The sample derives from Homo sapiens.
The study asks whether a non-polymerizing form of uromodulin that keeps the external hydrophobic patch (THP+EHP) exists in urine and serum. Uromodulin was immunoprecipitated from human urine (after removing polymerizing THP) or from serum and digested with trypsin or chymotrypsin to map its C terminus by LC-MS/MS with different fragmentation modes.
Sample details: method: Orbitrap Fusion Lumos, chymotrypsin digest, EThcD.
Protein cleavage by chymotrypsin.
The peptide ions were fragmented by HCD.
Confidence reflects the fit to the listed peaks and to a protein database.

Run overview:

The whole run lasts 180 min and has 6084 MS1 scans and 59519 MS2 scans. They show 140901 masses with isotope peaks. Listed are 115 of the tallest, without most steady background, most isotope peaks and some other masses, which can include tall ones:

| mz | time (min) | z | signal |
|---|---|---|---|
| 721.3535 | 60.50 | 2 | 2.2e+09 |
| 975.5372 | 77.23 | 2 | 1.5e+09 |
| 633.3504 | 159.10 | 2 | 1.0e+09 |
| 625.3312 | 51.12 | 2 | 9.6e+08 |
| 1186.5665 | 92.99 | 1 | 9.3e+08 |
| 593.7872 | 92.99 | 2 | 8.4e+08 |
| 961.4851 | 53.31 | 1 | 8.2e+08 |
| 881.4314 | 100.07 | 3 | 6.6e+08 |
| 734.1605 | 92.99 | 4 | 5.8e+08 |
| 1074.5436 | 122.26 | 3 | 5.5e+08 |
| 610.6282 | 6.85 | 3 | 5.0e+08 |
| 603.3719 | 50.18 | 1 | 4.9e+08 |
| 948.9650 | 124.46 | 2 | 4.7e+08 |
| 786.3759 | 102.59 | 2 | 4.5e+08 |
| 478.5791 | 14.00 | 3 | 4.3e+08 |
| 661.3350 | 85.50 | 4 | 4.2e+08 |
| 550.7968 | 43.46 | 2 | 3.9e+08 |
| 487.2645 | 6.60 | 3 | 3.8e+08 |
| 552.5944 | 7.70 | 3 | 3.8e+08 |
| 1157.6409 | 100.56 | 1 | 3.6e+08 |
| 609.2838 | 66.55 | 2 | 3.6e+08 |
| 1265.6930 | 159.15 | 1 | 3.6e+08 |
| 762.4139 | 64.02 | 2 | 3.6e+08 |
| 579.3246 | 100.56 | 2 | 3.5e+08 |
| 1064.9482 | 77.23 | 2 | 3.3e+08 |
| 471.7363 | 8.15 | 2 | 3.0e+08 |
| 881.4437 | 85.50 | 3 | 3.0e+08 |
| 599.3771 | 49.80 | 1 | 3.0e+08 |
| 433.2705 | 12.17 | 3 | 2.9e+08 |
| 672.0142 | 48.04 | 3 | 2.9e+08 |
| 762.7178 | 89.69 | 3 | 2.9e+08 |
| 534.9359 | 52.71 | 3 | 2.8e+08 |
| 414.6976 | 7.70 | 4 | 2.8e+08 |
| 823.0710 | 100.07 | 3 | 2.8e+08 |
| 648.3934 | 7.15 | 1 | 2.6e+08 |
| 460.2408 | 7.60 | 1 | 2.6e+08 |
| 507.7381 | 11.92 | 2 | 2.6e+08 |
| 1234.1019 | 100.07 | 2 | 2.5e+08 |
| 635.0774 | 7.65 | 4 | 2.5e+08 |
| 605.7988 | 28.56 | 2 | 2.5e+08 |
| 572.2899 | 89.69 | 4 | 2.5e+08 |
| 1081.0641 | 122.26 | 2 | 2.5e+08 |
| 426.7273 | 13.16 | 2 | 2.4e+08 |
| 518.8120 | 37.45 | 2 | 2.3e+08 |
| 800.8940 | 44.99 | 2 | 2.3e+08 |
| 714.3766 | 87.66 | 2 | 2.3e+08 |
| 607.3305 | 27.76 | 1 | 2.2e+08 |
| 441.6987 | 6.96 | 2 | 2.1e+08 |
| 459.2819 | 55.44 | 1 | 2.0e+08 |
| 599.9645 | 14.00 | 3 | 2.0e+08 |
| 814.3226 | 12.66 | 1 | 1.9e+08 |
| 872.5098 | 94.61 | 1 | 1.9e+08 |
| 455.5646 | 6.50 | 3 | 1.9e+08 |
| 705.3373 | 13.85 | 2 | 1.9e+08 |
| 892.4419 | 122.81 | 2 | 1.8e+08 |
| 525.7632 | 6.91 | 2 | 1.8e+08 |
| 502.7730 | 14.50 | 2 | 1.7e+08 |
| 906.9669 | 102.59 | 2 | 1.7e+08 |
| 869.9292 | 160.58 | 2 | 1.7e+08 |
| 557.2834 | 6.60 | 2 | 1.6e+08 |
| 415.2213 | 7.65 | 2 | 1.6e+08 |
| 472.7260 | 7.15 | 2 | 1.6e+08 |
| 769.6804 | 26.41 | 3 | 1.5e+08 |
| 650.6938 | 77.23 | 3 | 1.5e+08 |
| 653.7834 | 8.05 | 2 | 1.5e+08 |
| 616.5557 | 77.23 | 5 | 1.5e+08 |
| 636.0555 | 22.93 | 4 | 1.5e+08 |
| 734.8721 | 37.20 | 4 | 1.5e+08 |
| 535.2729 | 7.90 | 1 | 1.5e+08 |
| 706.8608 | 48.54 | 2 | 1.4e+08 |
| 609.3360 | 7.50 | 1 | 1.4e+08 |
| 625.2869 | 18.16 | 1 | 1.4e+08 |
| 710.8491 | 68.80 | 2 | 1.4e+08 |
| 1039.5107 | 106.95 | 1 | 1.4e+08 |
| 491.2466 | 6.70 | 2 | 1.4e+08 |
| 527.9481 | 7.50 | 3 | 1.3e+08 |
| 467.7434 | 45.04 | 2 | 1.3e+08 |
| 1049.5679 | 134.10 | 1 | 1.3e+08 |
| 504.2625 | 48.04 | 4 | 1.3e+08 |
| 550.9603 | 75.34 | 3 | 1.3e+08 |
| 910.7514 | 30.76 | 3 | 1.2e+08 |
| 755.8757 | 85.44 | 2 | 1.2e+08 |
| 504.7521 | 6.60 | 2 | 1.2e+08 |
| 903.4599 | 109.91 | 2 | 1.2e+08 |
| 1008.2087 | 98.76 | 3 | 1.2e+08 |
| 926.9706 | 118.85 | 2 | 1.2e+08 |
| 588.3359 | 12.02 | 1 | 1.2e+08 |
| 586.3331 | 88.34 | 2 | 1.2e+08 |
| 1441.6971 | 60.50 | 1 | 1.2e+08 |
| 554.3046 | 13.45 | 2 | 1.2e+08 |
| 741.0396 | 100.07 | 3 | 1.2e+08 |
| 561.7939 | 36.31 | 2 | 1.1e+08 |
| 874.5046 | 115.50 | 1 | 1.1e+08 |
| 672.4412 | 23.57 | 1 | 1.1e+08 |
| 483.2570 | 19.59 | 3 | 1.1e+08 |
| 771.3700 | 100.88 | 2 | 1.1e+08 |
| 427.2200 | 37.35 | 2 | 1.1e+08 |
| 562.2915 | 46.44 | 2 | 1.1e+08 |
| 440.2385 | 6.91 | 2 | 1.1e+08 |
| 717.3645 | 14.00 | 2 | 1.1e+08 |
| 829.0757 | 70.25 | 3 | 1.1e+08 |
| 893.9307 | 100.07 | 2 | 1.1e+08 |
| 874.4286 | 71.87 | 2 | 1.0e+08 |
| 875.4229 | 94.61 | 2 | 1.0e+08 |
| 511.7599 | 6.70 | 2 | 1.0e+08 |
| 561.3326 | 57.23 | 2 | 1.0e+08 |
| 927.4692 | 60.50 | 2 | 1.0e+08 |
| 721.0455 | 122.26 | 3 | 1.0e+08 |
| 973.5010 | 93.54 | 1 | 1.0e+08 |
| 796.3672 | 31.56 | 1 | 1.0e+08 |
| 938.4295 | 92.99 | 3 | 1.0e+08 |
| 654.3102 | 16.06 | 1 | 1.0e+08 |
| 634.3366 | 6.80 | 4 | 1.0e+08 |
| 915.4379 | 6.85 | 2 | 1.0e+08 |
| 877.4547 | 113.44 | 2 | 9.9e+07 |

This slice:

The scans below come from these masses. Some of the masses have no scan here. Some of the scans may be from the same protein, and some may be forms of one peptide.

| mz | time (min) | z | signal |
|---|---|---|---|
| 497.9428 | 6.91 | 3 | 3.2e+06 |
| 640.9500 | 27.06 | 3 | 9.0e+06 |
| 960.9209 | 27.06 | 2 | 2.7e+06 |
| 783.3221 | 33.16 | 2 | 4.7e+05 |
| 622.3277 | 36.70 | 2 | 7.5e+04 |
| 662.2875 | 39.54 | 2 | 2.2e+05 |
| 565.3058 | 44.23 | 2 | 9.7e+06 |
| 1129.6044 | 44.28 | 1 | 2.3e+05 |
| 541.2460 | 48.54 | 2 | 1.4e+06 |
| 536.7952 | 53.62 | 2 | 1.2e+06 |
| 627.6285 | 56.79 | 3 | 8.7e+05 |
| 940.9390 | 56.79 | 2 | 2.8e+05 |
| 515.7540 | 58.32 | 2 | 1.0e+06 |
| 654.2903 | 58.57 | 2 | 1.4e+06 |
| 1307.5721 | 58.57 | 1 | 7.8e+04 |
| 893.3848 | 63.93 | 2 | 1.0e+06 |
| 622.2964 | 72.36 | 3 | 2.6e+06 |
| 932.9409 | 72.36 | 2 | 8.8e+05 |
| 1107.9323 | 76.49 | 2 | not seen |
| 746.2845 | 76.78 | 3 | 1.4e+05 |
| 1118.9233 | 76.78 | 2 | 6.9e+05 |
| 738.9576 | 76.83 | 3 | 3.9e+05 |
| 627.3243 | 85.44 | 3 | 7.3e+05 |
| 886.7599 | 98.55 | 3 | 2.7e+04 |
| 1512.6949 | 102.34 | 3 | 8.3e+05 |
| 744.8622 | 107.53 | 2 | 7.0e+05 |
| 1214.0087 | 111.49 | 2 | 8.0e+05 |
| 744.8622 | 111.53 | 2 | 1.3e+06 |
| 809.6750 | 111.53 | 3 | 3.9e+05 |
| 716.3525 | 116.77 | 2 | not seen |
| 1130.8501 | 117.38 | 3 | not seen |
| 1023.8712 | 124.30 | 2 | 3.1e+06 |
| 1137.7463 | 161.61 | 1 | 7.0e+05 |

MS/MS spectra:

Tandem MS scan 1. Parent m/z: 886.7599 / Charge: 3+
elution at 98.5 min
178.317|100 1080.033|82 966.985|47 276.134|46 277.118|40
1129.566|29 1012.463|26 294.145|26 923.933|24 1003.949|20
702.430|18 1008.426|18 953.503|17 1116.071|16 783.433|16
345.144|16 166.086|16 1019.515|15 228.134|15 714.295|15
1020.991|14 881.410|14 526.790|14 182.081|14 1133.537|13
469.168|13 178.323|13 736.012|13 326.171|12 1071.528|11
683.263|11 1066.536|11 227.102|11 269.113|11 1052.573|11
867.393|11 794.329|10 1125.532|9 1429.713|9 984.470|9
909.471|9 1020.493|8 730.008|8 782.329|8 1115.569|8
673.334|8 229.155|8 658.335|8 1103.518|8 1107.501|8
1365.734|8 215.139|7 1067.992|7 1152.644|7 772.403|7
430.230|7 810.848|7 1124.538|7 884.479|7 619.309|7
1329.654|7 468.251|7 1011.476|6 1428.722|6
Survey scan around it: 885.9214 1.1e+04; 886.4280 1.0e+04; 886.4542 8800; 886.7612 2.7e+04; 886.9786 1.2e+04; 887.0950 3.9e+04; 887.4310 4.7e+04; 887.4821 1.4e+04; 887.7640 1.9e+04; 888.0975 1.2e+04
Rank 1: KGC[+57.0215]VLDVC[+57.0215]MGGGDRDILC[+57.0215]KALASY
Estimated confidence: 90%
Protein: IgGFc-binding protein (FCGBP, Q9Y6R7)
Peak labels: 923.933 [b17++], 1003.949 [b18++], 182.081 [y1], 269.113 [y2], 867.393 [b16++], 673.334 [b6], 1103.518 [b20++], 1067.992 [b19++], 772.403 [b7], 810.848 [b15++]

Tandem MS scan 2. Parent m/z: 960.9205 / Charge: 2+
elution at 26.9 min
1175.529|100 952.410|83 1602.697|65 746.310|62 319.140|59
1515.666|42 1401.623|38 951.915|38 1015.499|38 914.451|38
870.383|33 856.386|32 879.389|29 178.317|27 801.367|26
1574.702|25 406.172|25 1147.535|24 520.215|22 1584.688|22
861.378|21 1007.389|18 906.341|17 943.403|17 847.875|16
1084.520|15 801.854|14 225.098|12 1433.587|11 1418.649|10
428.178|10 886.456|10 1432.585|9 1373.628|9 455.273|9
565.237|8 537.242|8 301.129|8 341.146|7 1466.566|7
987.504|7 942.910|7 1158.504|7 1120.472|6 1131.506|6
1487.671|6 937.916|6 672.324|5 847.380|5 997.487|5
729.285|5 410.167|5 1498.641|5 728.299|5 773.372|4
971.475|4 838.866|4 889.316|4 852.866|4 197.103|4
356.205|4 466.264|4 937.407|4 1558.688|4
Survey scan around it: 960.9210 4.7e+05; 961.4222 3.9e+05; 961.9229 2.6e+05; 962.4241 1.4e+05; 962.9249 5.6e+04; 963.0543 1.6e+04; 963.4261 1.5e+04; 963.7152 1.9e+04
Rank 1: RAQVGC[+57.0215]EITC[+57.0215]PENSHY
Estimated confidence: 99%
Protein: IgGFc-binding protein (FCGBP, Q9Y6R7)
Peak labels: 1175.529 [b10], 952.410 [parent-NH3++], 1602.697 [b14], 746.310 [y6], 319.140 [y2], 1515.666 [b13], 1401.623 [b12], 951.915 [parent-H2O++], 1015.499 [b9], 914.451 [b8], 870.383 [b15++], 801.367 [b7], 1574.702 [a14], 406.172 [y3], 1147.535 [a10], 520.215 [y4], 1584.688 [b14-H2O], 861.378 [b15-H2O++], 1007.389 [y8], 906.341 [y7], 801.854 [b14++], 225.098 [internal SH], 428.178 [internal PENS], 886.456 [a8], 1373.628 [a12], 455.273 [b4], 565.237 [internal PENSH], 301.129 [y2-H2O], 341.146 [internal PEN], 1466.566 [y12], 987.504 [a9], 1158.504 [b10-NH3], 1120.472 [y9], 1487.671 [a13], 672.324 [b6], 997.487 [b9-H2O], 729.285 [y6-NH3], 1498.641 [b13-NH3], 728.299 [y6-H2O], 773.372 [a7], 889.316 [y7-NH3], 197.103 [internal SH-CO], 356.205 [b3]

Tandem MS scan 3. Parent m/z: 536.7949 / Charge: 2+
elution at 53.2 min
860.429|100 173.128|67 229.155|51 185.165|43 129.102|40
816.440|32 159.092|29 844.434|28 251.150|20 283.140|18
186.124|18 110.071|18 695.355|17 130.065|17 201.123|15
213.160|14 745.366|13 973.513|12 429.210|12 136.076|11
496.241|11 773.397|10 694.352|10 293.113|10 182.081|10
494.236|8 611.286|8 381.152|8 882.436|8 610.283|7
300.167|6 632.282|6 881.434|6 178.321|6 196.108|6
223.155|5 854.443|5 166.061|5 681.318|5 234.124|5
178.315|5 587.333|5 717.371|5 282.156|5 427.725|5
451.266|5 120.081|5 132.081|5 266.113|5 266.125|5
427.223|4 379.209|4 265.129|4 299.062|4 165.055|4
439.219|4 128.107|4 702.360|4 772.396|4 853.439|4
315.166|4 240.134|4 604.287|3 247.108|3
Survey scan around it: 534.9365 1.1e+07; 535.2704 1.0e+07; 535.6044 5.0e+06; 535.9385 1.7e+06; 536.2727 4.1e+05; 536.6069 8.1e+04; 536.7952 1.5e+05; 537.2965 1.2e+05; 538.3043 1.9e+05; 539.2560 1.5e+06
Rank 1: VLSADRCVPL
Estimated confidence: 99%
Protein: IgGFc-binding protein (FCGBP, Q9Y6R7)
Peak labels: 860.429 [y8], 229.155 [y2], 185.165 [a2], 816.440 [a8], 844.434 [b8], 213.160 [b2], 745.366 [b7], 973.513 [y9], 773.397 [y7], 587.333 [y5], 717.371 [a7], 702.360 [y6]

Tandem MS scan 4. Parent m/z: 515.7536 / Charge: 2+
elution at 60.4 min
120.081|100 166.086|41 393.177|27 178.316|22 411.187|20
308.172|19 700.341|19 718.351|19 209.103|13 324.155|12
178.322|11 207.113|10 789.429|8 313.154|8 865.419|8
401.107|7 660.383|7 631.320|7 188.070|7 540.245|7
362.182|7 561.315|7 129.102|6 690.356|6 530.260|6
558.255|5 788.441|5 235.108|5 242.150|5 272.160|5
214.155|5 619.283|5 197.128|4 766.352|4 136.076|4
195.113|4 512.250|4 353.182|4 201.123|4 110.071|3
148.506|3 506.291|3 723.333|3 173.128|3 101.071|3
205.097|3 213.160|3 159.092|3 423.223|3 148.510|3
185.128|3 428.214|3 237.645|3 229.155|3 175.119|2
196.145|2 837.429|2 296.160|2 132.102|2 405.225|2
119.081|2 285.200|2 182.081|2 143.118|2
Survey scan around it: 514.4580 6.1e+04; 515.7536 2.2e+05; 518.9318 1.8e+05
Rank 1: AHVPPESFF
Estimated confidence: 99%
Protein: IgGFc-binding protein (FCGBP, Q9Y6R7)
Peak labels: 120.081 [imm(F)], 166.086 [y1], 411.187 [internal PPES], 308.172 [b3], 700.341 [b7-H2O], 718.351 [b7], 209.103 [b2], 324.155 [internal PPE], 207.113 [internal SF-CO], 313.154 [y2], 865.419 [b8], 631.320 [b6], 690.356 [a7], 558.255 [internal PPESF], 235.108 [internal SF], 197.128 [internal VP], 195.113 [internal PP], 110.071 [imm(H)], 723.333 [y6], 423.223 [internal VPPE], 837.429 [a8], 405.225 [b4]

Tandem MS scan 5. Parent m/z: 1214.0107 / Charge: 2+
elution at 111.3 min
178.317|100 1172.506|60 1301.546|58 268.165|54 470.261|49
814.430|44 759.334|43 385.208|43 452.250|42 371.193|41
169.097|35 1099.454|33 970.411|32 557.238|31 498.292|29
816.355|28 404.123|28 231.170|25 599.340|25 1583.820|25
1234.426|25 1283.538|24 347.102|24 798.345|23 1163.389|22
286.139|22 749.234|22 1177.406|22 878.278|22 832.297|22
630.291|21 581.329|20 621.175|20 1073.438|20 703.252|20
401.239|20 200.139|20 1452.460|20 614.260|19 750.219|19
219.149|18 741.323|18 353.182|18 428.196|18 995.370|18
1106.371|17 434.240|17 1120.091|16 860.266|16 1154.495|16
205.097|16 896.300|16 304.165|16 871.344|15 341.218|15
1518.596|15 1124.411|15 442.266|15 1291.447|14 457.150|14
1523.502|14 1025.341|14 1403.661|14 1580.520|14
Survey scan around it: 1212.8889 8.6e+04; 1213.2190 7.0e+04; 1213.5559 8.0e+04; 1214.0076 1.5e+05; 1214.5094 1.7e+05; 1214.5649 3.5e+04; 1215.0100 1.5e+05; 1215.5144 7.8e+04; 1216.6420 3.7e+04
Rank 1: TTPAVC[+57.0215]EGPC[+57.0215]VEGC[+57.0215]QC[+57.0215]DAGFVL
Estimated confidence: 90%
Protein: IgGFc-binding protein (FCGBP, Q9Y6R7)
Peak labels: 1172.506 [b11], 1301.546 [b12], 268.165 [internal PAV], 470.261 [b5], 759.334 [b7], 452.250 [b5-H2O], 371.193 [b4], 557.238 [internal PAVC[+57.0215]E], 816.355 [b8], 404.123 [internal QC[+57.0215]D], 231.170 [y2], 1283.538 [b12-H2O], 347.102 [internal C[+57.0215]EG], 798.345 [b8-H2O], 286.139 [internal VEG], 630.291 [b6], 1073.438 [b10], 703.252 [internal PC[+57.0215]VEGC[+57.0215]], 614.260 [internal PAVC[+57.0215]EG], 741.323 [b7-H2O], 353.182 [b4-H2O], 428.196 [internal PAVC[+57.0215]], 1154.495 [b11-H2O], 304.165 [internal GFV], 1518.596 [b14], 442.266 [a5]

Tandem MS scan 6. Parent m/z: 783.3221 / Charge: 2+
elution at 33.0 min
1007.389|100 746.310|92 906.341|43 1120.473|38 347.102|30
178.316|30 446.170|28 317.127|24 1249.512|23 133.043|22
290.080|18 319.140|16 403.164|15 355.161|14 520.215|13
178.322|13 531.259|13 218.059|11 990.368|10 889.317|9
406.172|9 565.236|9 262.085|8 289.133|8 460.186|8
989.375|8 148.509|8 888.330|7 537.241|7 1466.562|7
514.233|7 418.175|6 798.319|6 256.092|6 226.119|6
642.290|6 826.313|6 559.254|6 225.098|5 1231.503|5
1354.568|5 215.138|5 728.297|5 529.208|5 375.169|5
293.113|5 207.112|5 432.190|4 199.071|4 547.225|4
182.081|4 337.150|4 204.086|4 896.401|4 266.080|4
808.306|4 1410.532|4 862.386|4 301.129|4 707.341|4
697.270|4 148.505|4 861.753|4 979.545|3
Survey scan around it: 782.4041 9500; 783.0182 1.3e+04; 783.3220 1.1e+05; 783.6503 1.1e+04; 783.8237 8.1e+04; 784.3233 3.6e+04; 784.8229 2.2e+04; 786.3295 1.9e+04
Relative to scan 2, the neutral mass is about 355.20 Da lighter. Recurring here: scan 2's y2, y3, y4, y6, y7, y8, y9 and y12. Shifted by that mass: that scan's b6 to 317.127 (b3 here), b7 to 446.170 (b4 here), b8 to 559.254 (b5 here).
Rank 1: VGC[+57.0215]EITC[+57.0215]PENSHY
Estimated confidence: 99%
Protein: IgGFc-binding protein (FCGBP, Q9Y6R7)
Peak labels: 1007.389 [y8], 746.310 [y6], 906.341 [y7], 1120.473 [y9], 347.102 [internal GC[+57.0215]E], 446.170 [b4], 317.127 [b3], 1249.512 [y10], 133.043 [imm(C(cam))], 290.080 [internal C[+57.0215]E], 319.140 [y2], 403.164 [internal C[+57.0215]EI], 520.215 [y4], 531.259 [a5], 218.059 [internal GC[+57.0215]], 990.368 [y8-NH3], 889.317 [y7-NH3], 406.172 [y3], 565.236 [internal PENSH], 262.085 [internal TC[+57.0215]], 289.133 [a3], 460.186 [internal GC[+57.0215]EI], 989.375 [y8-H2O], 888.330 [y7-H2O], 1466.562 [y12], 418.175 [a4], 642.290 [b6-H2O], 559.254 [b5], 225.098 [internal SH], 1231.503 [y10-H2O], 215.138 [internal IT], 728.297 [y6-H2O], 375.169 [internal ITC[+57.0215]], 182.081 [y1], 301.129 [y2-H2O]

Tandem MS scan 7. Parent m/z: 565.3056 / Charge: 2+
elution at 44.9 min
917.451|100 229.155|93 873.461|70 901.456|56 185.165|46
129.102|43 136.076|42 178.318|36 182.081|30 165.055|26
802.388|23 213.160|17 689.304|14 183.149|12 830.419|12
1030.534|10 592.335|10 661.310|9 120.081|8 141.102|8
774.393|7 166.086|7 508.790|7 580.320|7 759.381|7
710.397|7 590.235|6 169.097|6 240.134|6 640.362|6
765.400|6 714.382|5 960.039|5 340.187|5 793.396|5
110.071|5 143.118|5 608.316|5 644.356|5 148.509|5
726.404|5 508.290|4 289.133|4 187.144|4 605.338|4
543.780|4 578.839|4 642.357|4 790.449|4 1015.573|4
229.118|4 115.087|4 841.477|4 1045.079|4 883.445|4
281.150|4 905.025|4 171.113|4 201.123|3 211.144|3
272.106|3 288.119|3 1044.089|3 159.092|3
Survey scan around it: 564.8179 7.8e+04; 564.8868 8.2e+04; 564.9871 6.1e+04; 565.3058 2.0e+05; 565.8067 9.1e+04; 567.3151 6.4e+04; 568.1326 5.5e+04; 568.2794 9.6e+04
Against scan 3, this peptide measures about 57.02 Da heavier. Recurring here: that scan's b2 and y2. Shifted by that mass: that scan's b7 to 802.388, b8 to 901.456, y5 to 644.356, y6 to 759.381, y7 to 830.419.
Rank 1: VLSADRC[+57.0215]VPL
Estimated confidence: 99%
Protein: IgGFc-binding protein (FCGBP, Q9Y6R7)
Peak labels: 917.451 [y8], 229.155 [y2], 873.461 [a8], 901.456 [b8], 185.165 [a2], 802.388 [b7], 213.160 [b2], 830.419 [y7], 1030.534 [y9], 774.393 [a7], 759.381 [y6], 644.356 [y5], 642.357 [b6], 883.445 [b8-H2O], 201.123 [internal LS], 211.144 [y2-H2O]

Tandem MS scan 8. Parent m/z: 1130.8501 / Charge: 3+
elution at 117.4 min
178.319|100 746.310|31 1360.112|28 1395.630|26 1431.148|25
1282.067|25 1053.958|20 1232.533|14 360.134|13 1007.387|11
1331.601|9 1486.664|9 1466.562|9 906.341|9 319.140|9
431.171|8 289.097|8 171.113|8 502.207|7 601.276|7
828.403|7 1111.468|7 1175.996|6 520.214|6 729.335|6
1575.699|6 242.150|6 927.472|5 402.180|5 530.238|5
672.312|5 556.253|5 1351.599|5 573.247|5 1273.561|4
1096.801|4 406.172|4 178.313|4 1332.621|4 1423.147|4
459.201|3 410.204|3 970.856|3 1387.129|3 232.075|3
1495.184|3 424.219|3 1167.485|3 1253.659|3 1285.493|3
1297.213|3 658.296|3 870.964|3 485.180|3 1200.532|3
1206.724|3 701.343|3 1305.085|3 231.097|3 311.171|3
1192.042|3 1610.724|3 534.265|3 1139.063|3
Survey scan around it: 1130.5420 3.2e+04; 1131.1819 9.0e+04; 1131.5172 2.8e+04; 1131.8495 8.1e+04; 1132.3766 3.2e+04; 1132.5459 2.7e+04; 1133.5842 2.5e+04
Relative to scan 2, the neutral mass is about 1469.70 Da heavier. Shared peaks include that scan's y2, y3, y4, y6, y7, y8 and y12.
Rank 1: VAAC[+57.0215]QAAGVVIEDWRAQVGC[+57.0215]EITC[+57.0215]PENSHY
Estimated confidence: 99%
Protein: IgGFc-binding protein (FCGBP, Q9Y6R7)
Peak labels: 746.310 [y6], 1360.112 [y23++], 1395.630 [y24++], 1431.148 [y25++], 1282.067 [y21++], 1053.958 [y17++], 1232.533 [y20++], 360.134 [internal AC[+57.0215]Q], 1007.387 [y8], 1331.601 [y22++], 1486.664 [y26-NH3++], 1466.562 [y12], 906.341 [y7], 319.140 [y2], 431.171 [internal AAC[+57.0215]Q], 289.097 [internal C[+57.0215]Q], 171.113 [b2], 502.207 [y4-H2O], 601.276 [b6], 828.403 [b9], 1111.468 [y18++], 1175.996 [y19++], 520.214 [y4], 729.335 [b8], 242.150 [b3], 927.472 [b10], 402.180 [b4], 530.238 [b5], 672.312 [b7], 1351.599 [y23-NH3++], 1273.561 [y21-NH3++], 406.172 [y3], 1387.129 [y24-NH3++], 232.075 [internal AC[+57.0215]], 1495.184 [y26++], 1167.485 [y19-NH3++], 701.343 [a8], 1610.724 [y28++]

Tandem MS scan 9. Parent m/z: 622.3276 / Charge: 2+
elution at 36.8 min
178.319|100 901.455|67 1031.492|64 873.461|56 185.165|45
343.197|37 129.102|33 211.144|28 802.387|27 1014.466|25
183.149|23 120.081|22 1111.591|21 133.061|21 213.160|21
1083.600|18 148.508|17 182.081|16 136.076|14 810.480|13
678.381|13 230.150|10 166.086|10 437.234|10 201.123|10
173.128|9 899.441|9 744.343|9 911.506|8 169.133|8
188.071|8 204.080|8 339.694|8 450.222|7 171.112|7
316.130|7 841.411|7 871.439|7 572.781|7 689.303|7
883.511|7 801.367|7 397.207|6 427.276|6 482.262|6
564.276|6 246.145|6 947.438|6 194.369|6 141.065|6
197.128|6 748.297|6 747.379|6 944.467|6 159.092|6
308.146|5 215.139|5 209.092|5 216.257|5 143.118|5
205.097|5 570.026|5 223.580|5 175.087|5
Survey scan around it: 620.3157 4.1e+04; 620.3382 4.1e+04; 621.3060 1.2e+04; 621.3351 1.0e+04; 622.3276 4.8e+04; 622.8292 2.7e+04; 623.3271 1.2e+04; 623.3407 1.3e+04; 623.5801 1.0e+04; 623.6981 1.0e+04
Relative to scan 7, the neutral mass is about 114.04 Da heavier. Recurring here: scan 7's b2, b7 and b8. Moved by the same mass: that scan's y2 to 343.197 (y3 here), y7 to 944.467 (y8 here), y8 to 1031.492 (y9 here).
Rank 1: VLSADRC[+57.0215]VPLN
Estimated confidence: 99%
Protein: IgGFc-binding protein (FCGBP, Q9Y6R7)
Peak labels: 901.455 [b8], 1031.492 [y9], 873.461 [a8], 185.165 [a2], 343.197 [y3], 802.387 [b7], 1014.466 [y9-NH3], 1111.591 [b10], 133.061 [y1], 213.160 [b2], 1083.600 [a10], 564.276 [y10-NH3++], 246.145 [y2], 944.467 [y8]

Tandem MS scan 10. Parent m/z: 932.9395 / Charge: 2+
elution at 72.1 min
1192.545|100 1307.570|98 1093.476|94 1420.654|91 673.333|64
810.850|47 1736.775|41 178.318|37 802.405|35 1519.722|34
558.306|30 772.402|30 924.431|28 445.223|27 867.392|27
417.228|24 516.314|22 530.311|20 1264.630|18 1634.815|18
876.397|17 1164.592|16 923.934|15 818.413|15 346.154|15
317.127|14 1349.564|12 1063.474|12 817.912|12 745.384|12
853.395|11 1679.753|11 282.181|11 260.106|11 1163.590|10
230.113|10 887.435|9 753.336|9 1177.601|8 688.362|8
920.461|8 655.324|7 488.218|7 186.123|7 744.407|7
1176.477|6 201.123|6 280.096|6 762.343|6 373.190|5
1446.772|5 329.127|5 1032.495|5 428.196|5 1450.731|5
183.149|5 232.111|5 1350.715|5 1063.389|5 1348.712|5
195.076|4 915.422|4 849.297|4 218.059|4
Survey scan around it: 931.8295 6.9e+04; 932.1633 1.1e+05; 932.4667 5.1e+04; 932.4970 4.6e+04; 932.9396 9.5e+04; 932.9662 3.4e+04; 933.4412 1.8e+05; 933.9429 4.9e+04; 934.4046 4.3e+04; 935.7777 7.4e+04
Against scan 1, the neutral mass is about 793.39 Da lighter. Shared peaks include scan 1's b6, b7, b15++ and b16++.
Rank 1: KGC[+57.0215]VLDVC[+57.0215]MGGGDRDIL
Estimated confidence: 99%
Protein: IgGFc-binding protein (FCGBP, Q9Y6R7)
Peak labels: 1192.545 [y11], 1307.570 [y12], 1093.476 [y10], 1420.654 [y13], 673.333 [b6], 810.850 [b15++], 1736.775 [y16], 802.405 [y8], 1519.722 [y14], 558.306 [b5], 772.402 [b7], 924.431 [parent-NH3++], 445.223 [b4], 867.392 [b16++], 417.228 [a4], 516.314 [y4], 530.311 [a5], 923.934 [parent-H2O++], 346.154 [b3], 317.127 [internal GC[+57.0215]V], 1349.564 [b13], 1063.474 [b9], 745.384 [y7], 1679.753 [y15], 260.106 [internal C[+57.0215]V], 753.336 [b14++], 688.362 [y6], 655.324 [b6-H2O], 488.218 [internal C[+57.0215]VLD], 186.123 [b2], 744.407 [a7], 373.190 [internal C[+57.0215]VL], 329.127 [b3-NH3], 428.196 [b4-NH3], 232.111 [internal C[+57.0215]V-CO], 218.059 [internal GC[+57.0215]]

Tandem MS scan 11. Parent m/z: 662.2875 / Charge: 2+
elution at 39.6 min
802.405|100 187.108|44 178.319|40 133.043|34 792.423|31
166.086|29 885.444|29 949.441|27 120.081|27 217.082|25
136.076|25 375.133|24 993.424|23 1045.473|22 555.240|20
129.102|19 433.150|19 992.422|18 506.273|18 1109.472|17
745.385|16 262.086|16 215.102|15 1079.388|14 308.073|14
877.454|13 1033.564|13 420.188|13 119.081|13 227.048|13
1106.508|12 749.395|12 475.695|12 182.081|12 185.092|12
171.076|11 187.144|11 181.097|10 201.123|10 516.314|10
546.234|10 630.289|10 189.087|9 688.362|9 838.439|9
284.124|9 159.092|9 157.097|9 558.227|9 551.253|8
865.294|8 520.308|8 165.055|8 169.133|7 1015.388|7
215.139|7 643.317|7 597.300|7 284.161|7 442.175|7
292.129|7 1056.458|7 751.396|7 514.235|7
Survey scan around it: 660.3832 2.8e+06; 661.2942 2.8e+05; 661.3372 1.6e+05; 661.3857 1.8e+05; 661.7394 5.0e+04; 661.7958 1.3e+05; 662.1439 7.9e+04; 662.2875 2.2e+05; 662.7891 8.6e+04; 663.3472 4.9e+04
Relative to scan 10, this peptide measures about 541.30 Da lighter. Recurring here: that scan's y4, y6, y7 and y8.
Rank 1: DVC[+57.0215]M[+15.9949]GGGDRDIL
Estimated confidence: 99%
Protein: IgGFc-binding protein (FCGBP, Q9Y6R7)
Peak labels: 802.405 [y8], 187.108 [a2], 133.043 [imm(C(cam))], 885.444 [y9-CH4SO], 949.441 [y9], 375.133 [b3], 1045.473 [y10-CH4SO], 555.240 [y10++], 1109.472 [y10], 745.385 [y7], 262.086 [internal M[+15.9949]GG], 215.102 [b2], 1079.388 [b10], 516.314 [y4], 546.234 [y10-H2O++], 630.289 [parent-CH4SO++], 688.362 [y6], 1015.388 [b10-CH4SO]

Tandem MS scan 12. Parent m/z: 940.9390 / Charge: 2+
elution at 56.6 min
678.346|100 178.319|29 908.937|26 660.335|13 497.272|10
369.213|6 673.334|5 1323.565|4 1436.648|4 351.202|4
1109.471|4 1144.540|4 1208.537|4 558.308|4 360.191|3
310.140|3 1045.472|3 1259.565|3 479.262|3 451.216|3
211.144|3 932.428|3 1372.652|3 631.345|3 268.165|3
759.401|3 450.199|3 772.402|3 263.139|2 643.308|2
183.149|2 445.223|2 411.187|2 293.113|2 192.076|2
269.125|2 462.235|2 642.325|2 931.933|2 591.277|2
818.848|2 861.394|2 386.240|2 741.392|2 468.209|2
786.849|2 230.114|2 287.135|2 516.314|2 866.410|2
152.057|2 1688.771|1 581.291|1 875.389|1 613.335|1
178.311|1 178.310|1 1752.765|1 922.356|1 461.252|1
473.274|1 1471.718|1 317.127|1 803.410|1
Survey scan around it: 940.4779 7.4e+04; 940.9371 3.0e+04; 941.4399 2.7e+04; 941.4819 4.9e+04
Relative to scan 10, this peptide measures about 16.00 Da heavier. The peaks in common include that scan's b4, b5, b6, b7 and y4. Shifted by that mass, divided by the ion's charge: scan 10's b15++ to 818.848, b16++ to 875.389, y10 to 1109.471, y11 to 1208.537, y12 to 1323.565.
Rank 1: KGC[+57.0215]VLDVC[+57.0215]M[+15.9949]GGGDRDIL
Estimated confidence: 90%
Protein: IgGFc-binding protein (FCGBP, Q9Y6R7)
Peak labels: 908.937 [parent-CH4SO++], 673.334 [b6], 1323.565 [y12], 1436.648 [y13], 1109.471 [y10], 1144.540 [y11-CH4SO], 1208.537 [y11], 558.308 [b5], 1045.472 [y10-CH4SO], 1259.565 [y12-CH4SO], 932.428 [b8], 1372.652 [y13-CH4SO], 631.345 [y5], 772.402 [b7], 445.223 [b4], 931.933 [parent-H2O++], 818.848 [b15++], 516.314 [y4], 1688.771 [y16-CH4SO], 875.389 [b16++], 613.335 [y5-H2O], 1752.765 [y16], 1471.718 [y14-CH4SO]

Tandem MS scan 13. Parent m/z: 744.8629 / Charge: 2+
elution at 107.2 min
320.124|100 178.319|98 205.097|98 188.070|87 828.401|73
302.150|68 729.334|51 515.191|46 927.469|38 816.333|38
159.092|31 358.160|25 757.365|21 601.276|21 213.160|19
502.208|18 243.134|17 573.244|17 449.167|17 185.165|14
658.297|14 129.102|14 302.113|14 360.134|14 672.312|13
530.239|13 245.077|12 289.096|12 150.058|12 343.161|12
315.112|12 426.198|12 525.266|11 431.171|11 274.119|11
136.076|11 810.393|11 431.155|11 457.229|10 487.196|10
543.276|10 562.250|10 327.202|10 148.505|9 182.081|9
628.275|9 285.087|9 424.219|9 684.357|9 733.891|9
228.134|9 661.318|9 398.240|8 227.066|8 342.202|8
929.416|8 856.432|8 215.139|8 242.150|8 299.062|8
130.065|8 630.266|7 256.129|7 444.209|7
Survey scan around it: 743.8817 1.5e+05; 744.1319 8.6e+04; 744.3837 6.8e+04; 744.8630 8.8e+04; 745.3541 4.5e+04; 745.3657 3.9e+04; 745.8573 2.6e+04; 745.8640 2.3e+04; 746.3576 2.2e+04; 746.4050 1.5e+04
Relative to scan 8, the neutral mass is about 1901.82 Da lighter. Recurring here: scan 8's b3, b5, b6, b7, b8, b9 and b10.
Rank 1: VAAC[+57.0215]QAAGVVIEDW
Estimated confidence: 99%
Protein: IgGFc-binding protein (FCGBP, Q9Y6R7)
Peak labels: 320.124 [y2], 205.097 [y1], 828.401 [b9], 729.334 [b8], 927.469 [b10], 159.092 [imm(W)], 358.160 [internal IED], 601.276 [b6], 449.167 [y3], 302.113 [y2-H2O], 360.134 [internal AC[+57.0215]Q], 672.312 [b7], 530.239 [b5], 431.171 [internal AAC[+57.0215]Q], 810.393 [b9-H2O], 431.155 [y3-H2O], 457.229 [internal VIED], 562.250 [y4], 327.202 [internal AGVV], 228.134 [internal AGV], 661.318 [y5], 342.202 [internal VIE], 242.150 [b3]

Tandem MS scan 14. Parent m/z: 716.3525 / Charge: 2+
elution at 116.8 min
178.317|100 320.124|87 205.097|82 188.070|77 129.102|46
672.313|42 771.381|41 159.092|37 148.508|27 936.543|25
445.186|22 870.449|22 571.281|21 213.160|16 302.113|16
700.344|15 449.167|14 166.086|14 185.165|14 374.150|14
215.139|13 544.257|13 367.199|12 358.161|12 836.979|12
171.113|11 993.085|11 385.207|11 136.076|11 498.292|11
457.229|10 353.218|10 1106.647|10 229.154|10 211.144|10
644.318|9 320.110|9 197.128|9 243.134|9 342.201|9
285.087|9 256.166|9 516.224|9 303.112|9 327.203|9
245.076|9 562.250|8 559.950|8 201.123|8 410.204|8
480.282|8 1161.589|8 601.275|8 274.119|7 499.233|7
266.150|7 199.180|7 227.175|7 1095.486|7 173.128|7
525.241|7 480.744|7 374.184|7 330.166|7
Against scan 13, the neutral mass is about 57.02 Da lighter. Shared peaks include scan 13's y1, y2, y3 and y4. Shifted by that mass: scan 13's b6 to 544.257, b8 to 672.313, b9 to 771.381, b10 to 870.449.
Rank 1: VAACQAAGVVIEDW
Estimated confidence: 98%
Protein: IgGFc-binding protein (FCGBP, Q9Y6R7)
Peak labels: 320.124 [y2], 205.097 [y1], 672.313 [b8], 771.381 [b9], 159.092 [imm(W)], 870.449 [b10], 302.113 [y2-H2O], 449.167 [y3], 374.150 [internal AACQ], 544.257 [b6], 358.161 [internal IED], 171.113 [b2], 457.229 [internal VIED], 644.318 [a8], 342.201 [internal VIE], 256.166 [internal GVV], 303.112 [internal ACQ], 327.203 [internal AGVV], 562.250 [y4]

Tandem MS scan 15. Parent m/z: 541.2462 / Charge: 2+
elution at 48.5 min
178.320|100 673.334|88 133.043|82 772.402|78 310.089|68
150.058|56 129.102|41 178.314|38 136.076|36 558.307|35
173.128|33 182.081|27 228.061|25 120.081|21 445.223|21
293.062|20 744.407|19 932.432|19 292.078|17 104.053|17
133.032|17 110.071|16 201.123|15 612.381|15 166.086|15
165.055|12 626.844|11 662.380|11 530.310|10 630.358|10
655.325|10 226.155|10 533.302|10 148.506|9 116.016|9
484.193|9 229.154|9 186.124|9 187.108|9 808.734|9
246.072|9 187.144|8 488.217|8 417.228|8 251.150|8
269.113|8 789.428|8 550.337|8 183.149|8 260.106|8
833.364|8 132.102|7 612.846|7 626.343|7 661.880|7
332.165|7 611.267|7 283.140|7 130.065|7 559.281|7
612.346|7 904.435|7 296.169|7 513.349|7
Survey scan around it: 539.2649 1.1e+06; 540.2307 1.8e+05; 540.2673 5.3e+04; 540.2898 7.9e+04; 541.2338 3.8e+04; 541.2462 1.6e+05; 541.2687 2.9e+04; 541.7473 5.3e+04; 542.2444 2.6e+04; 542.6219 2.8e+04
Against scan 10, the neutral mass is about 783.39 Da lighter. Recurring here: scan 10's b2, b4, b5, b6 and b7. Moved by the same mass: scan 10's y10 to 310.089 (y2 here).
Rank 1: KGC[+57.0215]VLDVC[+57.0215]M
Estimated confidence: 99%
Protein: IgGFc-binding protein (FCGBP, Q9Y6R7)
Peak labels: 673.334 [b6], 133.043 [imm(C(cam))], 772.402 [b7], 310.089 [y2], 150.058 [y1], 558.307 [b5], 445.223 [b4], 744.407 [a7], 932.432 [b8], 292.078 [y2-H2O], 104.053 [imm(M)], 530.310 [a5], 655.325 [b6-H2O], 186.124 [b2], 488.217 [internal C[+57.0215]VLD], 417.228 [a4], 904.435 [a8]

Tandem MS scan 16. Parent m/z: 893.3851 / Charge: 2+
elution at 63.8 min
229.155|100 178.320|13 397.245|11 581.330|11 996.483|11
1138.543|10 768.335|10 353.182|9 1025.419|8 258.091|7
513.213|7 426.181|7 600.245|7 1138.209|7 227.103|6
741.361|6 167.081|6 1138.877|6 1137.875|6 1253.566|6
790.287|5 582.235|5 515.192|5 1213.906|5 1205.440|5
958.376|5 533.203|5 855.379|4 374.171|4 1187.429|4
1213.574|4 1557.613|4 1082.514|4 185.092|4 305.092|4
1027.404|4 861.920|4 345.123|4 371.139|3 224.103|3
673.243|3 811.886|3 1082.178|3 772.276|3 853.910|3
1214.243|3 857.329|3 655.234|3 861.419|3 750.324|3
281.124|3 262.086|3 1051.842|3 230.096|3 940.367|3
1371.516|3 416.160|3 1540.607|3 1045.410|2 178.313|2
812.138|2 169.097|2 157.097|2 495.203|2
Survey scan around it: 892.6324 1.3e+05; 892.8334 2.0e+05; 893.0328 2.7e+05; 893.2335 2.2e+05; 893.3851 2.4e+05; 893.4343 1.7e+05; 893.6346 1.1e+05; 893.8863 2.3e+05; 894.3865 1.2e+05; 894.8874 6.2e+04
Rank 1: EVC[+57.0215]GSPC[+57.0215]PASC[+57.0215]PSPAPL
Estimated confidence: 90%
Protein: IgGFc-binding protein (FCGBP, Q9Y6R7)
Peak labels: 229.155 [y2], 397.245 [y4], 581.330 [y6], 996.483 [y10], 353.182 [internal PSPA], 258.091 [internal PC[+57.0215]], 513.213 [internal PC[+57.0215]PAS], 426.181 [internal PC[+57.0215]PA], 600.245 [internal PASC[+57.0215]PS], 741.361 [y7], 167.081 [internal SP-H2O], 1253.566 [y12], 790.287 [b7], 515.192 [b5-H2O], 1205.440 [b11], 958.376 [b9], 533.203 [b5], 1187.429 [b11-H2O], 1557.613 [b15], 185.092 [internal SP], 305.092 [internal C[+57.0215]GS], 1027.404 [b10-H2O], 345.123 [internal SPC[+57.0215]], 371.139 [b3-H2O], 673.243 [internal PC[+57.0215]PASC[+57.0215]], 772.276 [b7-H2O], 230.096 [internal PC[+57.0215]-CO], 940.367 [b9-H2O], 1371.516 [b13-H2O], 416.160 [internal C[+57.0215]PAS], 1045.410 [b10], 169.097 [internal PA], 157.097 [internal SP-CO]

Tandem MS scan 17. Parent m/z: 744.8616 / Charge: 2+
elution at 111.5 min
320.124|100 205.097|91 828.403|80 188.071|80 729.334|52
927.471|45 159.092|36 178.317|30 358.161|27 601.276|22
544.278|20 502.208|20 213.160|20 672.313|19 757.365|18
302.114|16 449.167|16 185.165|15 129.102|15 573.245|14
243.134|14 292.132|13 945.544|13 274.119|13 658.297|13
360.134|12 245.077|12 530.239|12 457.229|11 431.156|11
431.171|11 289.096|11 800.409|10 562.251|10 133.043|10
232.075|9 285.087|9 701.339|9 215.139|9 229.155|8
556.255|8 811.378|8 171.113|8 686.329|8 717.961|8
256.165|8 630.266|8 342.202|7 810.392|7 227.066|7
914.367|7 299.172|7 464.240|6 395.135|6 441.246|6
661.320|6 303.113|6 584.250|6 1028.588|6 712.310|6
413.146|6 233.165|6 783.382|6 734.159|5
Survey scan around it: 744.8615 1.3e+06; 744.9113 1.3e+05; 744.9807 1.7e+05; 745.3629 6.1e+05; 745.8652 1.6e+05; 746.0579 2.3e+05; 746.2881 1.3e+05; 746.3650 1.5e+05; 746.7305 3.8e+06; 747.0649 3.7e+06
Same precursor as scan 13, but 4 min later. The peaks in common include scan 13's b8, b9, b10, y1, y2, y3, y4 and y5.
Rank 1: VAAC[+57.0215]QAAGVVIEDW
Estimated confidence: 99%
Protein: IgGFc-binding protein (FCGBP, Q9Y6R7)
Peak labels: 320.124 [y2], 205.097 [y1], 828.403 [b9], 729.334 [b8], 927.471 [b10], 159.092 [imm(W)], 358.161 [internal IED], 601.276 [b6], 213.160 [internal VI], 672.313 [b7], 302.114 [y2-H2O], 449.167 [y3], 185.165 [internal VI-CO], 243.134 [internal IE], 360.134 [internal AC[+57.0215]Q], 245.077 [internal ED], 530.239 [b5], 457.229 [internal VIED], 431.156 [y3-H2O], 431.171 [internal AAC[+57.0215]Q], 289.096 [internal C[+57.0215]Q], 800.409 [a9], 562.251 [y4], 133.043 [imm(C(cam))], 232.075 [internal AC[+57.0215]], 701.339 [a8], 215.139 [internal IE-CO], 811.378 [b9-NH3], 171.113 [b2], 256.165 [internal GVV], 342.202 [internal VIE], 810.392 [b9-H2O], 227.066 [internal ED-H2O], 299.172 [internal AAGV], 661.320 [y5], 303.113 [internal AAC[+57.0215]], 584.250 [b6-NH3], 712.310 [b8-NH3]

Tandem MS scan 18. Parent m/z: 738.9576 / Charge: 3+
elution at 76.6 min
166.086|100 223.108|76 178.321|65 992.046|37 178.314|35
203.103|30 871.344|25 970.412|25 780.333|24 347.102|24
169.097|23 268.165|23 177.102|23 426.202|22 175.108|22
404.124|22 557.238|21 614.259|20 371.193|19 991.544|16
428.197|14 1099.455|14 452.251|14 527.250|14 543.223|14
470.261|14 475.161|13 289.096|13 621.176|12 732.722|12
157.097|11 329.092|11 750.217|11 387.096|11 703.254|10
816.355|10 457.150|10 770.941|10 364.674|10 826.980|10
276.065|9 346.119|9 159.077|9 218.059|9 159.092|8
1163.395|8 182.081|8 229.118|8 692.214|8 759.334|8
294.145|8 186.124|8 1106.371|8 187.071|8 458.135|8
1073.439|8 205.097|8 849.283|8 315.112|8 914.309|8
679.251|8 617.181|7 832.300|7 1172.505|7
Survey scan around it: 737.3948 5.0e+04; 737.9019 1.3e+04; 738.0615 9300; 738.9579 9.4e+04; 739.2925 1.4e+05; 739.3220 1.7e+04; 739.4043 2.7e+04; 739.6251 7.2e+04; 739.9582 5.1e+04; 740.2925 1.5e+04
Compared with scan 5, this peptide measures about 212.16 Da lighter. The peaks in common include scan 5's b4, b5, b7, b8, b10 and b11.
Rank 1: TTPAVC[+57.0215]EGPC[+57.0215]VEGC[+57.0215]QC[+57.0215]DAGF
Estimated confidence: 99%
Protein: IgGFc-binding protein (FCGBP, Q9Y6R7)
Peak labels: 166.086 [y1], 223.108 [y2], 203.103 [b2], 347.102 [internal C[+57.0215]EG], 268.165 [internal PAV], 175.108 [a2], 404.124 [internal QC[+57.0215]D], 557.238 [internal PAVC[+57.0215]E], 614.259 [internal PAVC[+57.0215]EG], 371.193 [b4], 428.197 [internal PAVC[+57.0215]], 452.251 [b5-H2O], 543.223 [internal PC[+57.0215]VEG], 470.261 [b5], 475.161 [internal EGC[+57.0215]Q], 329.092 [internal C[+57.0215]EG-H2O], 703.254 [internal PC[+57.0215]VEGC[+57.0215]], 816.355 [b8], 346.119 [internal GC[+57.0215]Q], 759.334 [b7], 294.145 [y3], 1073.439 [b10], 205.097 [y2-H2O], 315.112 [internal GPC[+57.0215]], 914.309 [y8], 679.251 [y6-H2O], 1172.505 [b11]

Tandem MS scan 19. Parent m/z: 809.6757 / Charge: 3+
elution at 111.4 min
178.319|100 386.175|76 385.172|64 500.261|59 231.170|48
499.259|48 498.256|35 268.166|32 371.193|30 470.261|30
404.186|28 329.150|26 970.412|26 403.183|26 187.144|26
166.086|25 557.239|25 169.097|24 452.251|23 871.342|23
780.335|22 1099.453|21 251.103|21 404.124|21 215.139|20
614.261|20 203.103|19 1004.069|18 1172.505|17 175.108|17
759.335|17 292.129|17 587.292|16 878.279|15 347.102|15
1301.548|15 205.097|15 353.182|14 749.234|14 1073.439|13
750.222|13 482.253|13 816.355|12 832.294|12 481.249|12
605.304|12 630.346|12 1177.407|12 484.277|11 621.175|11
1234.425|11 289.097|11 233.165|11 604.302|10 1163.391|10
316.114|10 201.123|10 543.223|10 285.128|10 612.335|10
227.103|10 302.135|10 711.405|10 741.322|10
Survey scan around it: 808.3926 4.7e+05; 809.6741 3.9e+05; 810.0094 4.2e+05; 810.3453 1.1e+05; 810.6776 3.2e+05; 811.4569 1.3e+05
Same neutral mass as scan 5, at another charge and at about the same time. Recurring here: scan 5's b4, b5, b7, b8, b10, b11, b12 and y2.
Rank 1: TTPAVC[+57.0215]EGPC[+57.0215]VEGC[+57.0215]QC[+57.0215]DAGFVL
Estimated confidence: 90%
Protein: IgGFc-binding protein (FCGBP, Q9Y6R7)
Peak labels: 231.170 [y2], 371.193 [b4], 470.261 [b5], 452.251 [b5-H2O], 203.103 [b2], 1172.505 [b11], 175.108 [a2], 759.335 [b7], 1301.548 [b12], 353.182 [b4-H2O], 1073.439 [b10], 816.355 [b8], 741.322 [b7-H2O]

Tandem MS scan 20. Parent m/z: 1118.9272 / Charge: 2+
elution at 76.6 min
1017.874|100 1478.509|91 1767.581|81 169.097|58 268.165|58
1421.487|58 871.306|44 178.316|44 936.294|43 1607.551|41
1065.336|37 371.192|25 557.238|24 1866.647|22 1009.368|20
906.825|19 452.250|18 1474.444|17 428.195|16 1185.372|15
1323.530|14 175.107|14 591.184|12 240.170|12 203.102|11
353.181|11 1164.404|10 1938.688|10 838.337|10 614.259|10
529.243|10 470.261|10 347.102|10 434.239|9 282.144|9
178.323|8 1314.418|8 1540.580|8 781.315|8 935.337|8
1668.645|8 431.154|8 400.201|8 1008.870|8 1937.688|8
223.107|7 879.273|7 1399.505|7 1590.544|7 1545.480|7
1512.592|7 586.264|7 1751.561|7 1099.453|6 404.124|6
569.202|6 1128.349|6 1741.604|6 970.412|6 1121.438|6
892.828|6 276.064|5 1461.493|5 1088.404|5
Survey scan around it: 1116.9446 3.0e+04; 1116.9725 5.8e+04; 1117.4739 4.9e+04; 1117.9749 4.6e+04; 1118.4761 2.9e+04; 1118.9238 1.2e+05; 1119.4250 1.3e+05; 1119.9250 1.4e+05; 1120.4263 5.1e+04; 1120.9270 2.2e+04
Against scan 18, the neutral mass is about 21.99 Da heavier. Shared peaks include scan 18's b2, b4, b5 and y2.
Rank 1: TTPAVC[+57.0215]EGPC[+57.0215]VEGC[+57.0215]QC[+57.0215]DAGF with a sodium ion in place of a proton (+21.982 Da); the site is not settled
Estimated confidence: 90%
Protein: IgGFc-binding protein (FCGBP, Q9Y6R7)
Peak labels: 1478.509 [y13], 1767.581 [y15], 169.097 [internal PA], 268.165 [internal PAV], 1421.487 [y12], 1607.551 [y14], 1065.336 [y9], 371.192 [b4], 557.238 [internal PAVC[+57.0215]E], 1866.647 [y16], 452.250 [b5-H2O], 428.195 [internal PAVC[+57.0215]], 1323.530 [b12], 175.107 [a2], 203.102 [b2], 353.181 [b4-H2O], 1164.404 [y10], 1938.688 [y17 iso1], 614.259 [internal PAVC[+57.0215]EG], 470.261 [b5], 347.102 [internal C[+57.0215]EG], 282.144 [b3-H2O], 1540.580 [b14], 1668.645 [b15], 1937.688 [y17], 223.107 [y2], 1512.592 [a14], 404.124 [internal QC[+57.0215]D], 569.202 [y5], 276.064 [internal C[+57.0215]D], 1461.493 [y13-NH3]

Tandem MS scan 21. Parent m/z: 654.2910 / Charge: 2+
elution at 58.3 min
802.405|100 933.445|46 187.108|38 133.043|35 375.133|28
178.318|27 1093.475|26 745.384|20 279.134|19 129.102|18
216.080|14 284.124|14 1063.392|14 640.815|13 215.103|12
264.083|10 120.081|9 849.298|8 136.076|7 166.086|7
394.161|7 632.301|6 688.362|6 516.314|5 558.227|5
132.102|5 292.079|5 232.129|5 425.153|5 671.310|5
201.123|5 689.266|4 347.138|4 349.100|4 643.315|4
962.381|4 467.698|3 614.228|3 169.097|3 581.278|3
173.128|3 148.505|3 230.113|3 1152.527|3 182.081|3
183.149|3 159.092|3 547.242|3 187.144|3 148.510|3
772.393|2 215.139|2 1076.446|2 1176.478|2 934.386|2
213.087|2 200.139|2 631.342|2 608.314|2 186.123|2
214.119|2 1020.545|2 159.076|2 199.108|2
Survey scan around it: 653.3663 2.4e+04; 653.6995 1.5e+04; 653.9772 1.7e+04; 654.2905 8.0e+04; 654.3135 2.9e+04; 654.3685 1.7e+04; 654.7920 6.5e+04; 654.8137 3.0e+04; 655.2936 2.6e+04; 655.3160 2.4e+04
Against scan 11, the neutral mass is about 15.99 Da lighter. The peaks in common include that scan's b2, b3, y4, y6, y7 and y8. Shifted by that mass, divided by the ion's charge: scan 11's b10 to 1063.392, y9 to 933.445, y10 to 1093.475, y10++ to 547.242.
Rank 1: DVC[+57.0215]MGGGDRDIL
Estimated confidence: 99%
Protein: IgGFc-binding protein (FCGBP, Q9Y6R7)
Peak labels: 802.405 [y8], 933.445 [y9], 187.108 [a2], 133.043 [imm(C(cam))], 375.133 [b3], 1093.475 [y10], 745.384 [y7], 1063.392 [b10], 215.103 [b2], 264.083 [internal C[+57.0215]M-CO], 688.362 [y6], 516.314 [y4], 132.102 [y1], 292.079 [internal C[+57.0215]M], 347.138 [a3], 349.100 [internal C[+57.0215]MG], 547.242 [y10++], 1076.446 [y10-NH3], 1176.478 [b11], 631.342 [y5]

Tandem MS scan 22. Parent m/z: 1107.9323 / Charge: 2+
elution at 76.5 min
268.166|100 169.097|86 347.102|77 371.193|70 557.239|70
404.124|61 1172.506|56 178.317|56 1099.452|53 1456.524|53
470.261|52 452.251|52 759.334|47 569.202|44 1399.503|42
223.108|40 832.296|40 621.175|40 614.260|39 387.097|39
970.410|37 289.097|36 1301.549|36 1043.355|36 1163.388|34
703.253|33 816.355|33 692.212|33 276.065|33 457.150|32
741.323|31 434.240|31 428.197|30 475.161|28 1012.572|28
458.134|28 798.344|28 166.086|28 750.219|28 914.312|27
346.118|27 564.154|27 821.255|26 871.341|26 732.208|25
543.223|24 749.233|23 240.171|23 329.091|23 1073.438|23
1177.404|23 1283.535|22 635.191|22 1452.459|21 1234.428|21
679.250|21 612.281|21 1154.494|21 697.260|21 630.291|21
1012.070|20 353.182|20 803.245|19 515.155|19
Same neutral mass as scan 18, at another charge and at about the same time. Recurring here: scan 18's b5, b7, b8, b10, b11, y1, y2 and y8.
Rank 1: TTPAVC[+57.0215]EGPC[+57.0215]VEGC[+57.0215]QC[+57.0215]DAGF
Estimated confidence: 99%
Protein: IgGFc-binding protein (FCGBP, Q9Y6R7)
Peak labels: 268.166 [internal PAV], 347.102 [internal C[+57.0215]EG], 371.193 [b4], 557.239 [internal PAVC[+57.0215]E], 404.124 [internal QC[+57.0215]D], 1172.506 [b11], 1456.524 [y13], 470.261 [b5], 452.251 [b5-H2O], 759.334 [b7], 569.202 [y5], 1399.503 [y12], 223.108 [y2], 614.260 [internal PAVC[+57.0215]EG], 1301.549 [b12], 1043.355 [y9], 703.253 [internal PC[+57.0215]VEGC[+57.0215]], 816.355 [b8], 741.323 [b7-H2O], 428.197 [internal PAVC[+57.0215]], 475.161 [internal EGC[+57.0215]Q], 798.344 [b8-H2O], 166.086 [y1], 914.312 [y8], 346.118 [internal GC[+57.0215]Q], 564.154 [internal C[+57.0215]QC[+57.0215]D], 543.223 [internal PC[+57.0215]VEG], 329.091 [internal C[+57.0215]EG-H2O], 1073.438 [b10], 1283.535 [b12-H2O], 679.250 [y6-H2O], 612.281 [b6-H2O], 1154.494 [b11-H2O], 697.260 [y6], 630.291 [b6], 353.182 [b4-H2O]

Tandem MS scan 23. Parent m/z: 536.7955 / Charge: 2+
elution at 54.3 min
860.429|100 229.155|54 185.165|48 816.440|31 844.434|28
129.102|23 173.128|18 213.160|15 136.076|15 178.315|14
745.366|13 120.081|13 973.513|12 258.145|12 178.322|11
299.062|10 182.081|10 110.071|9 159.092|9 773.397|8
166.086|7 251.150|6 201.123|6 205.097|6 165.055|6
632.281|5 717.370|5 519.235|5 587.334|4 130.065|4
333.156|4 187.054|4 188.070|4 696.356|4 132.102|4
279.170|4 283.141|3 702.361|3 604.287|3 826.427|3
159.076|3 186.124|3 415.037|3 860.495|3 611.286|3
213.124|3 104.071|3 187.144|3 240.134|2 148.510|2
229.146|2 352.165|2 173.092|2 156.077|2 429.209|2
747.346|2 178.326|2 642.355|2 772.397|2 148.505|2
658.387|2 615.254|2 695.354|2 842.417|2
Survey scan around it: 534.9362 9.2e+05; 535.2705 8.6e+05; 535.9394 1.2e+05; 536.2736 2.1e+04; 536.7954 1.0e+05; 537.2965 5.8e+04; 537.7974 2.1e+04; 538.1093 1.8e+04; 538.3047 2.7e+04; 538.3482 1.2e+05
Same precursor as scan 3. Recurring here: that scan's b7, b8, y2, y5, y6, y7, y8 and y9.
Rank 1: VLSADRCVPL
Estimated confidence: 99%
Protein: IgGFc-binding protein (FCGBP, Q9Y6R7)
Peak labels: 860.429 [y8], 229.155 [y2], 185.165 [a2], 816.440 [a8], 844.434 [b8], 173.128 [internal LS-CO], 213.160 [b2], 745.366 [b7], 973.513 [y9], 773.397 [y7], 201.123 [internal LS], 717.370 [a7], 587.334 [y5], 132.102 [y1], 702.361 [y6], 826.427 [b8-H2O], 159.076 [internal SA], 642.355 [b6], 842.417 [y8-H2O]

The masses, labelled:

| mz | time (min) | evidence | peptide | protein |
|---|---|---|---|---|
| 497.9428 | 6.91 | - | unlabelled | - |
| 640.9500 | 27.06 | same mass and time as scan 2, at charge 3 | RAQVGC[+57.0215]EITC[+57.0215]PENSHY | FCGBP |
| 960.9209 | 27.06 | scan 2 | RAQVGC[+57.0215]EITC[+57.0215]PENSHY | FCGBP |
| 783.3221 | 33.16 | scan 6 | VGC[+57.0215]EITC[+57.0215]PENSHY | FCGBP |
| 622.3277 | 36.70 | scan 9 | VLSADRC[+57.0215]VPLN | FCGBP |
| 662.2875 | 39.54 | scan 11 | DVC[+57.0215]M[+15.9949]GGGDRDIL | FCGBP |
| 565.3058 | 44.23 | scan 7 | VLSADRC[+57.0215]VPL | FCGBP |
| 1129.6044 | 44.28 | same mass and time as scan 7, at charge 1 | VLSADRC[+57.0215]VPL | FCGBP |
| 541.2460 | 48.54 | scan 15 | KGC[+57.0215]VLDVC[+57.0215]M | FCGBP |
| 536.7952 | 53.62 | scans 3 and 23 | VLSADRCVPL | FCGBP |
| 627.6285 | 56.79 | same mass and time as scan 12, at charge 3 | KGC[+57.0215]VLDVC[+57.0215]M[+15.9949]GGGDRDIL | FCGBP |
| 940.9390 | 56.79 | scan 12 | KGC[+57.0215]VLDVC[+57.0215]M[+15.9949]GGGDRDIL | FCGBP |
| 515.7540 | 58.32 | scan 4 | AHVPPESFF | FCGBP |
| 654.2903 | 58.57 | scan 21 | DVC[+57.0215]MGGGDRDIL | FCGBP |
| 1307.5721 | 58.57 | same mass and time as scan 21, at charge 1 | DVC[+57.0215]MGGGDRDIL | FCGBP |
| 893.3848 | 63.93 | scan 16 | EVC[+57.0215]GSPC[+57.0215]PASC[+57.0215]PSPAPL | FCGBP |
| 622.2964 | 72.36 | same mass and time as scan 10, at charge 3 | KGC[+57.0215]VLDVC[+57.0215]MGGGDRDIL | FCGBP |
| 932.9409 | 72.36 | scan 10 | KGC[+57.0215]VLDVC[+57.0215]MGGGDRDIL | FCGBP |
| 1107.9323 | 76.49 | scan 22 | TTPAVC[+57.0215]EGPC[+57.0215]VEGC[+57.0215]QC[+57.0215]DAGF | FCGBP |
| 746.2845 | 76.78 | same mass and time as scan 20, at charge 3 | TTPAVC[+57.0215]EGPC[+57.0215]VEGC[+57.0215]QC[+57.0215]DAGF + a sodium ion in place of a proton (+21.982 Da) (site open) | FCGBP |
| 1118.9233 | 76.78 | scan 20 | TTPAVC[+57.0215]EGPC[+57.0215]VEGC[+57.0215]QC[+57.0215]DAGF plus a sodium ion in place of a proton (+21.982 Da), site not determined | FCGBP |
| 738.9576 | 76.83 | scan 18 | TTPAVC[+57.0215]EGPC[+57.0215]VEGC[+57.0215]QC[+57.0215]DAGF | FCGBP |
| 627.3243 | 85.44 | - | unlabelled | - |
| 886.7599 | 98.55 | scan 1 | KGC[+57.0215]VLDVC[+57.0215]MGGGDRDILC[+57.0215]KALASY | FCGBP |
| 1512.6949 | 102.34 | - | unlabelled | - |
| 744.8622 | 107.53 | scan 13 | VAAC[+57.0215]QAAGVVIEDW | FCGBP |
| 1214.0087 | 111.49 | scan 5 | TTPAVC[+57.0215]EGPC[+57.0215]VEGC[+57.0215]QC[+57.0215]DAGFVL | FCGBP |
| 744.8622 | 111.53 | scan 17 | VAAC[+57.0215]QAAGVVIEDW | FCGBP |
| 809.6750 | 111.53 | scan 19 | TTPAVC[+57.0215]EGPC[+57.0215]VEGC[+57.0215]QC[+57.0215]DAGFVL | FCGBP |
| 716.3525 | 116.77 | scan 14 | VAACQAAGVVIEDW | FCGBP |
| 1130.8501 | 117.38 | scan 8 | VAAC[+57.0215]QAAGVVIEDWRAQVGC[+57.0215]EITC[+57.0215]PENSHY | FCGBP |
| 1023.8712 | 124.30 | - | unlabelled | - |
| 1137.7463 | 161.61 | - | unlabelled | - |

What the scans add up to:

- Scans 1, 2, 3, 4, 5, 6, 7, 8, 9, 10, 11, 12, 13, 14, 15, 16, 17, 18, 19, 20, 21, 22 and 23: 14 peptides of IgGFc-binding protein (FCGBP, Q9Y6R7). These scans cover residues 1894-2004 of its 5405 residues.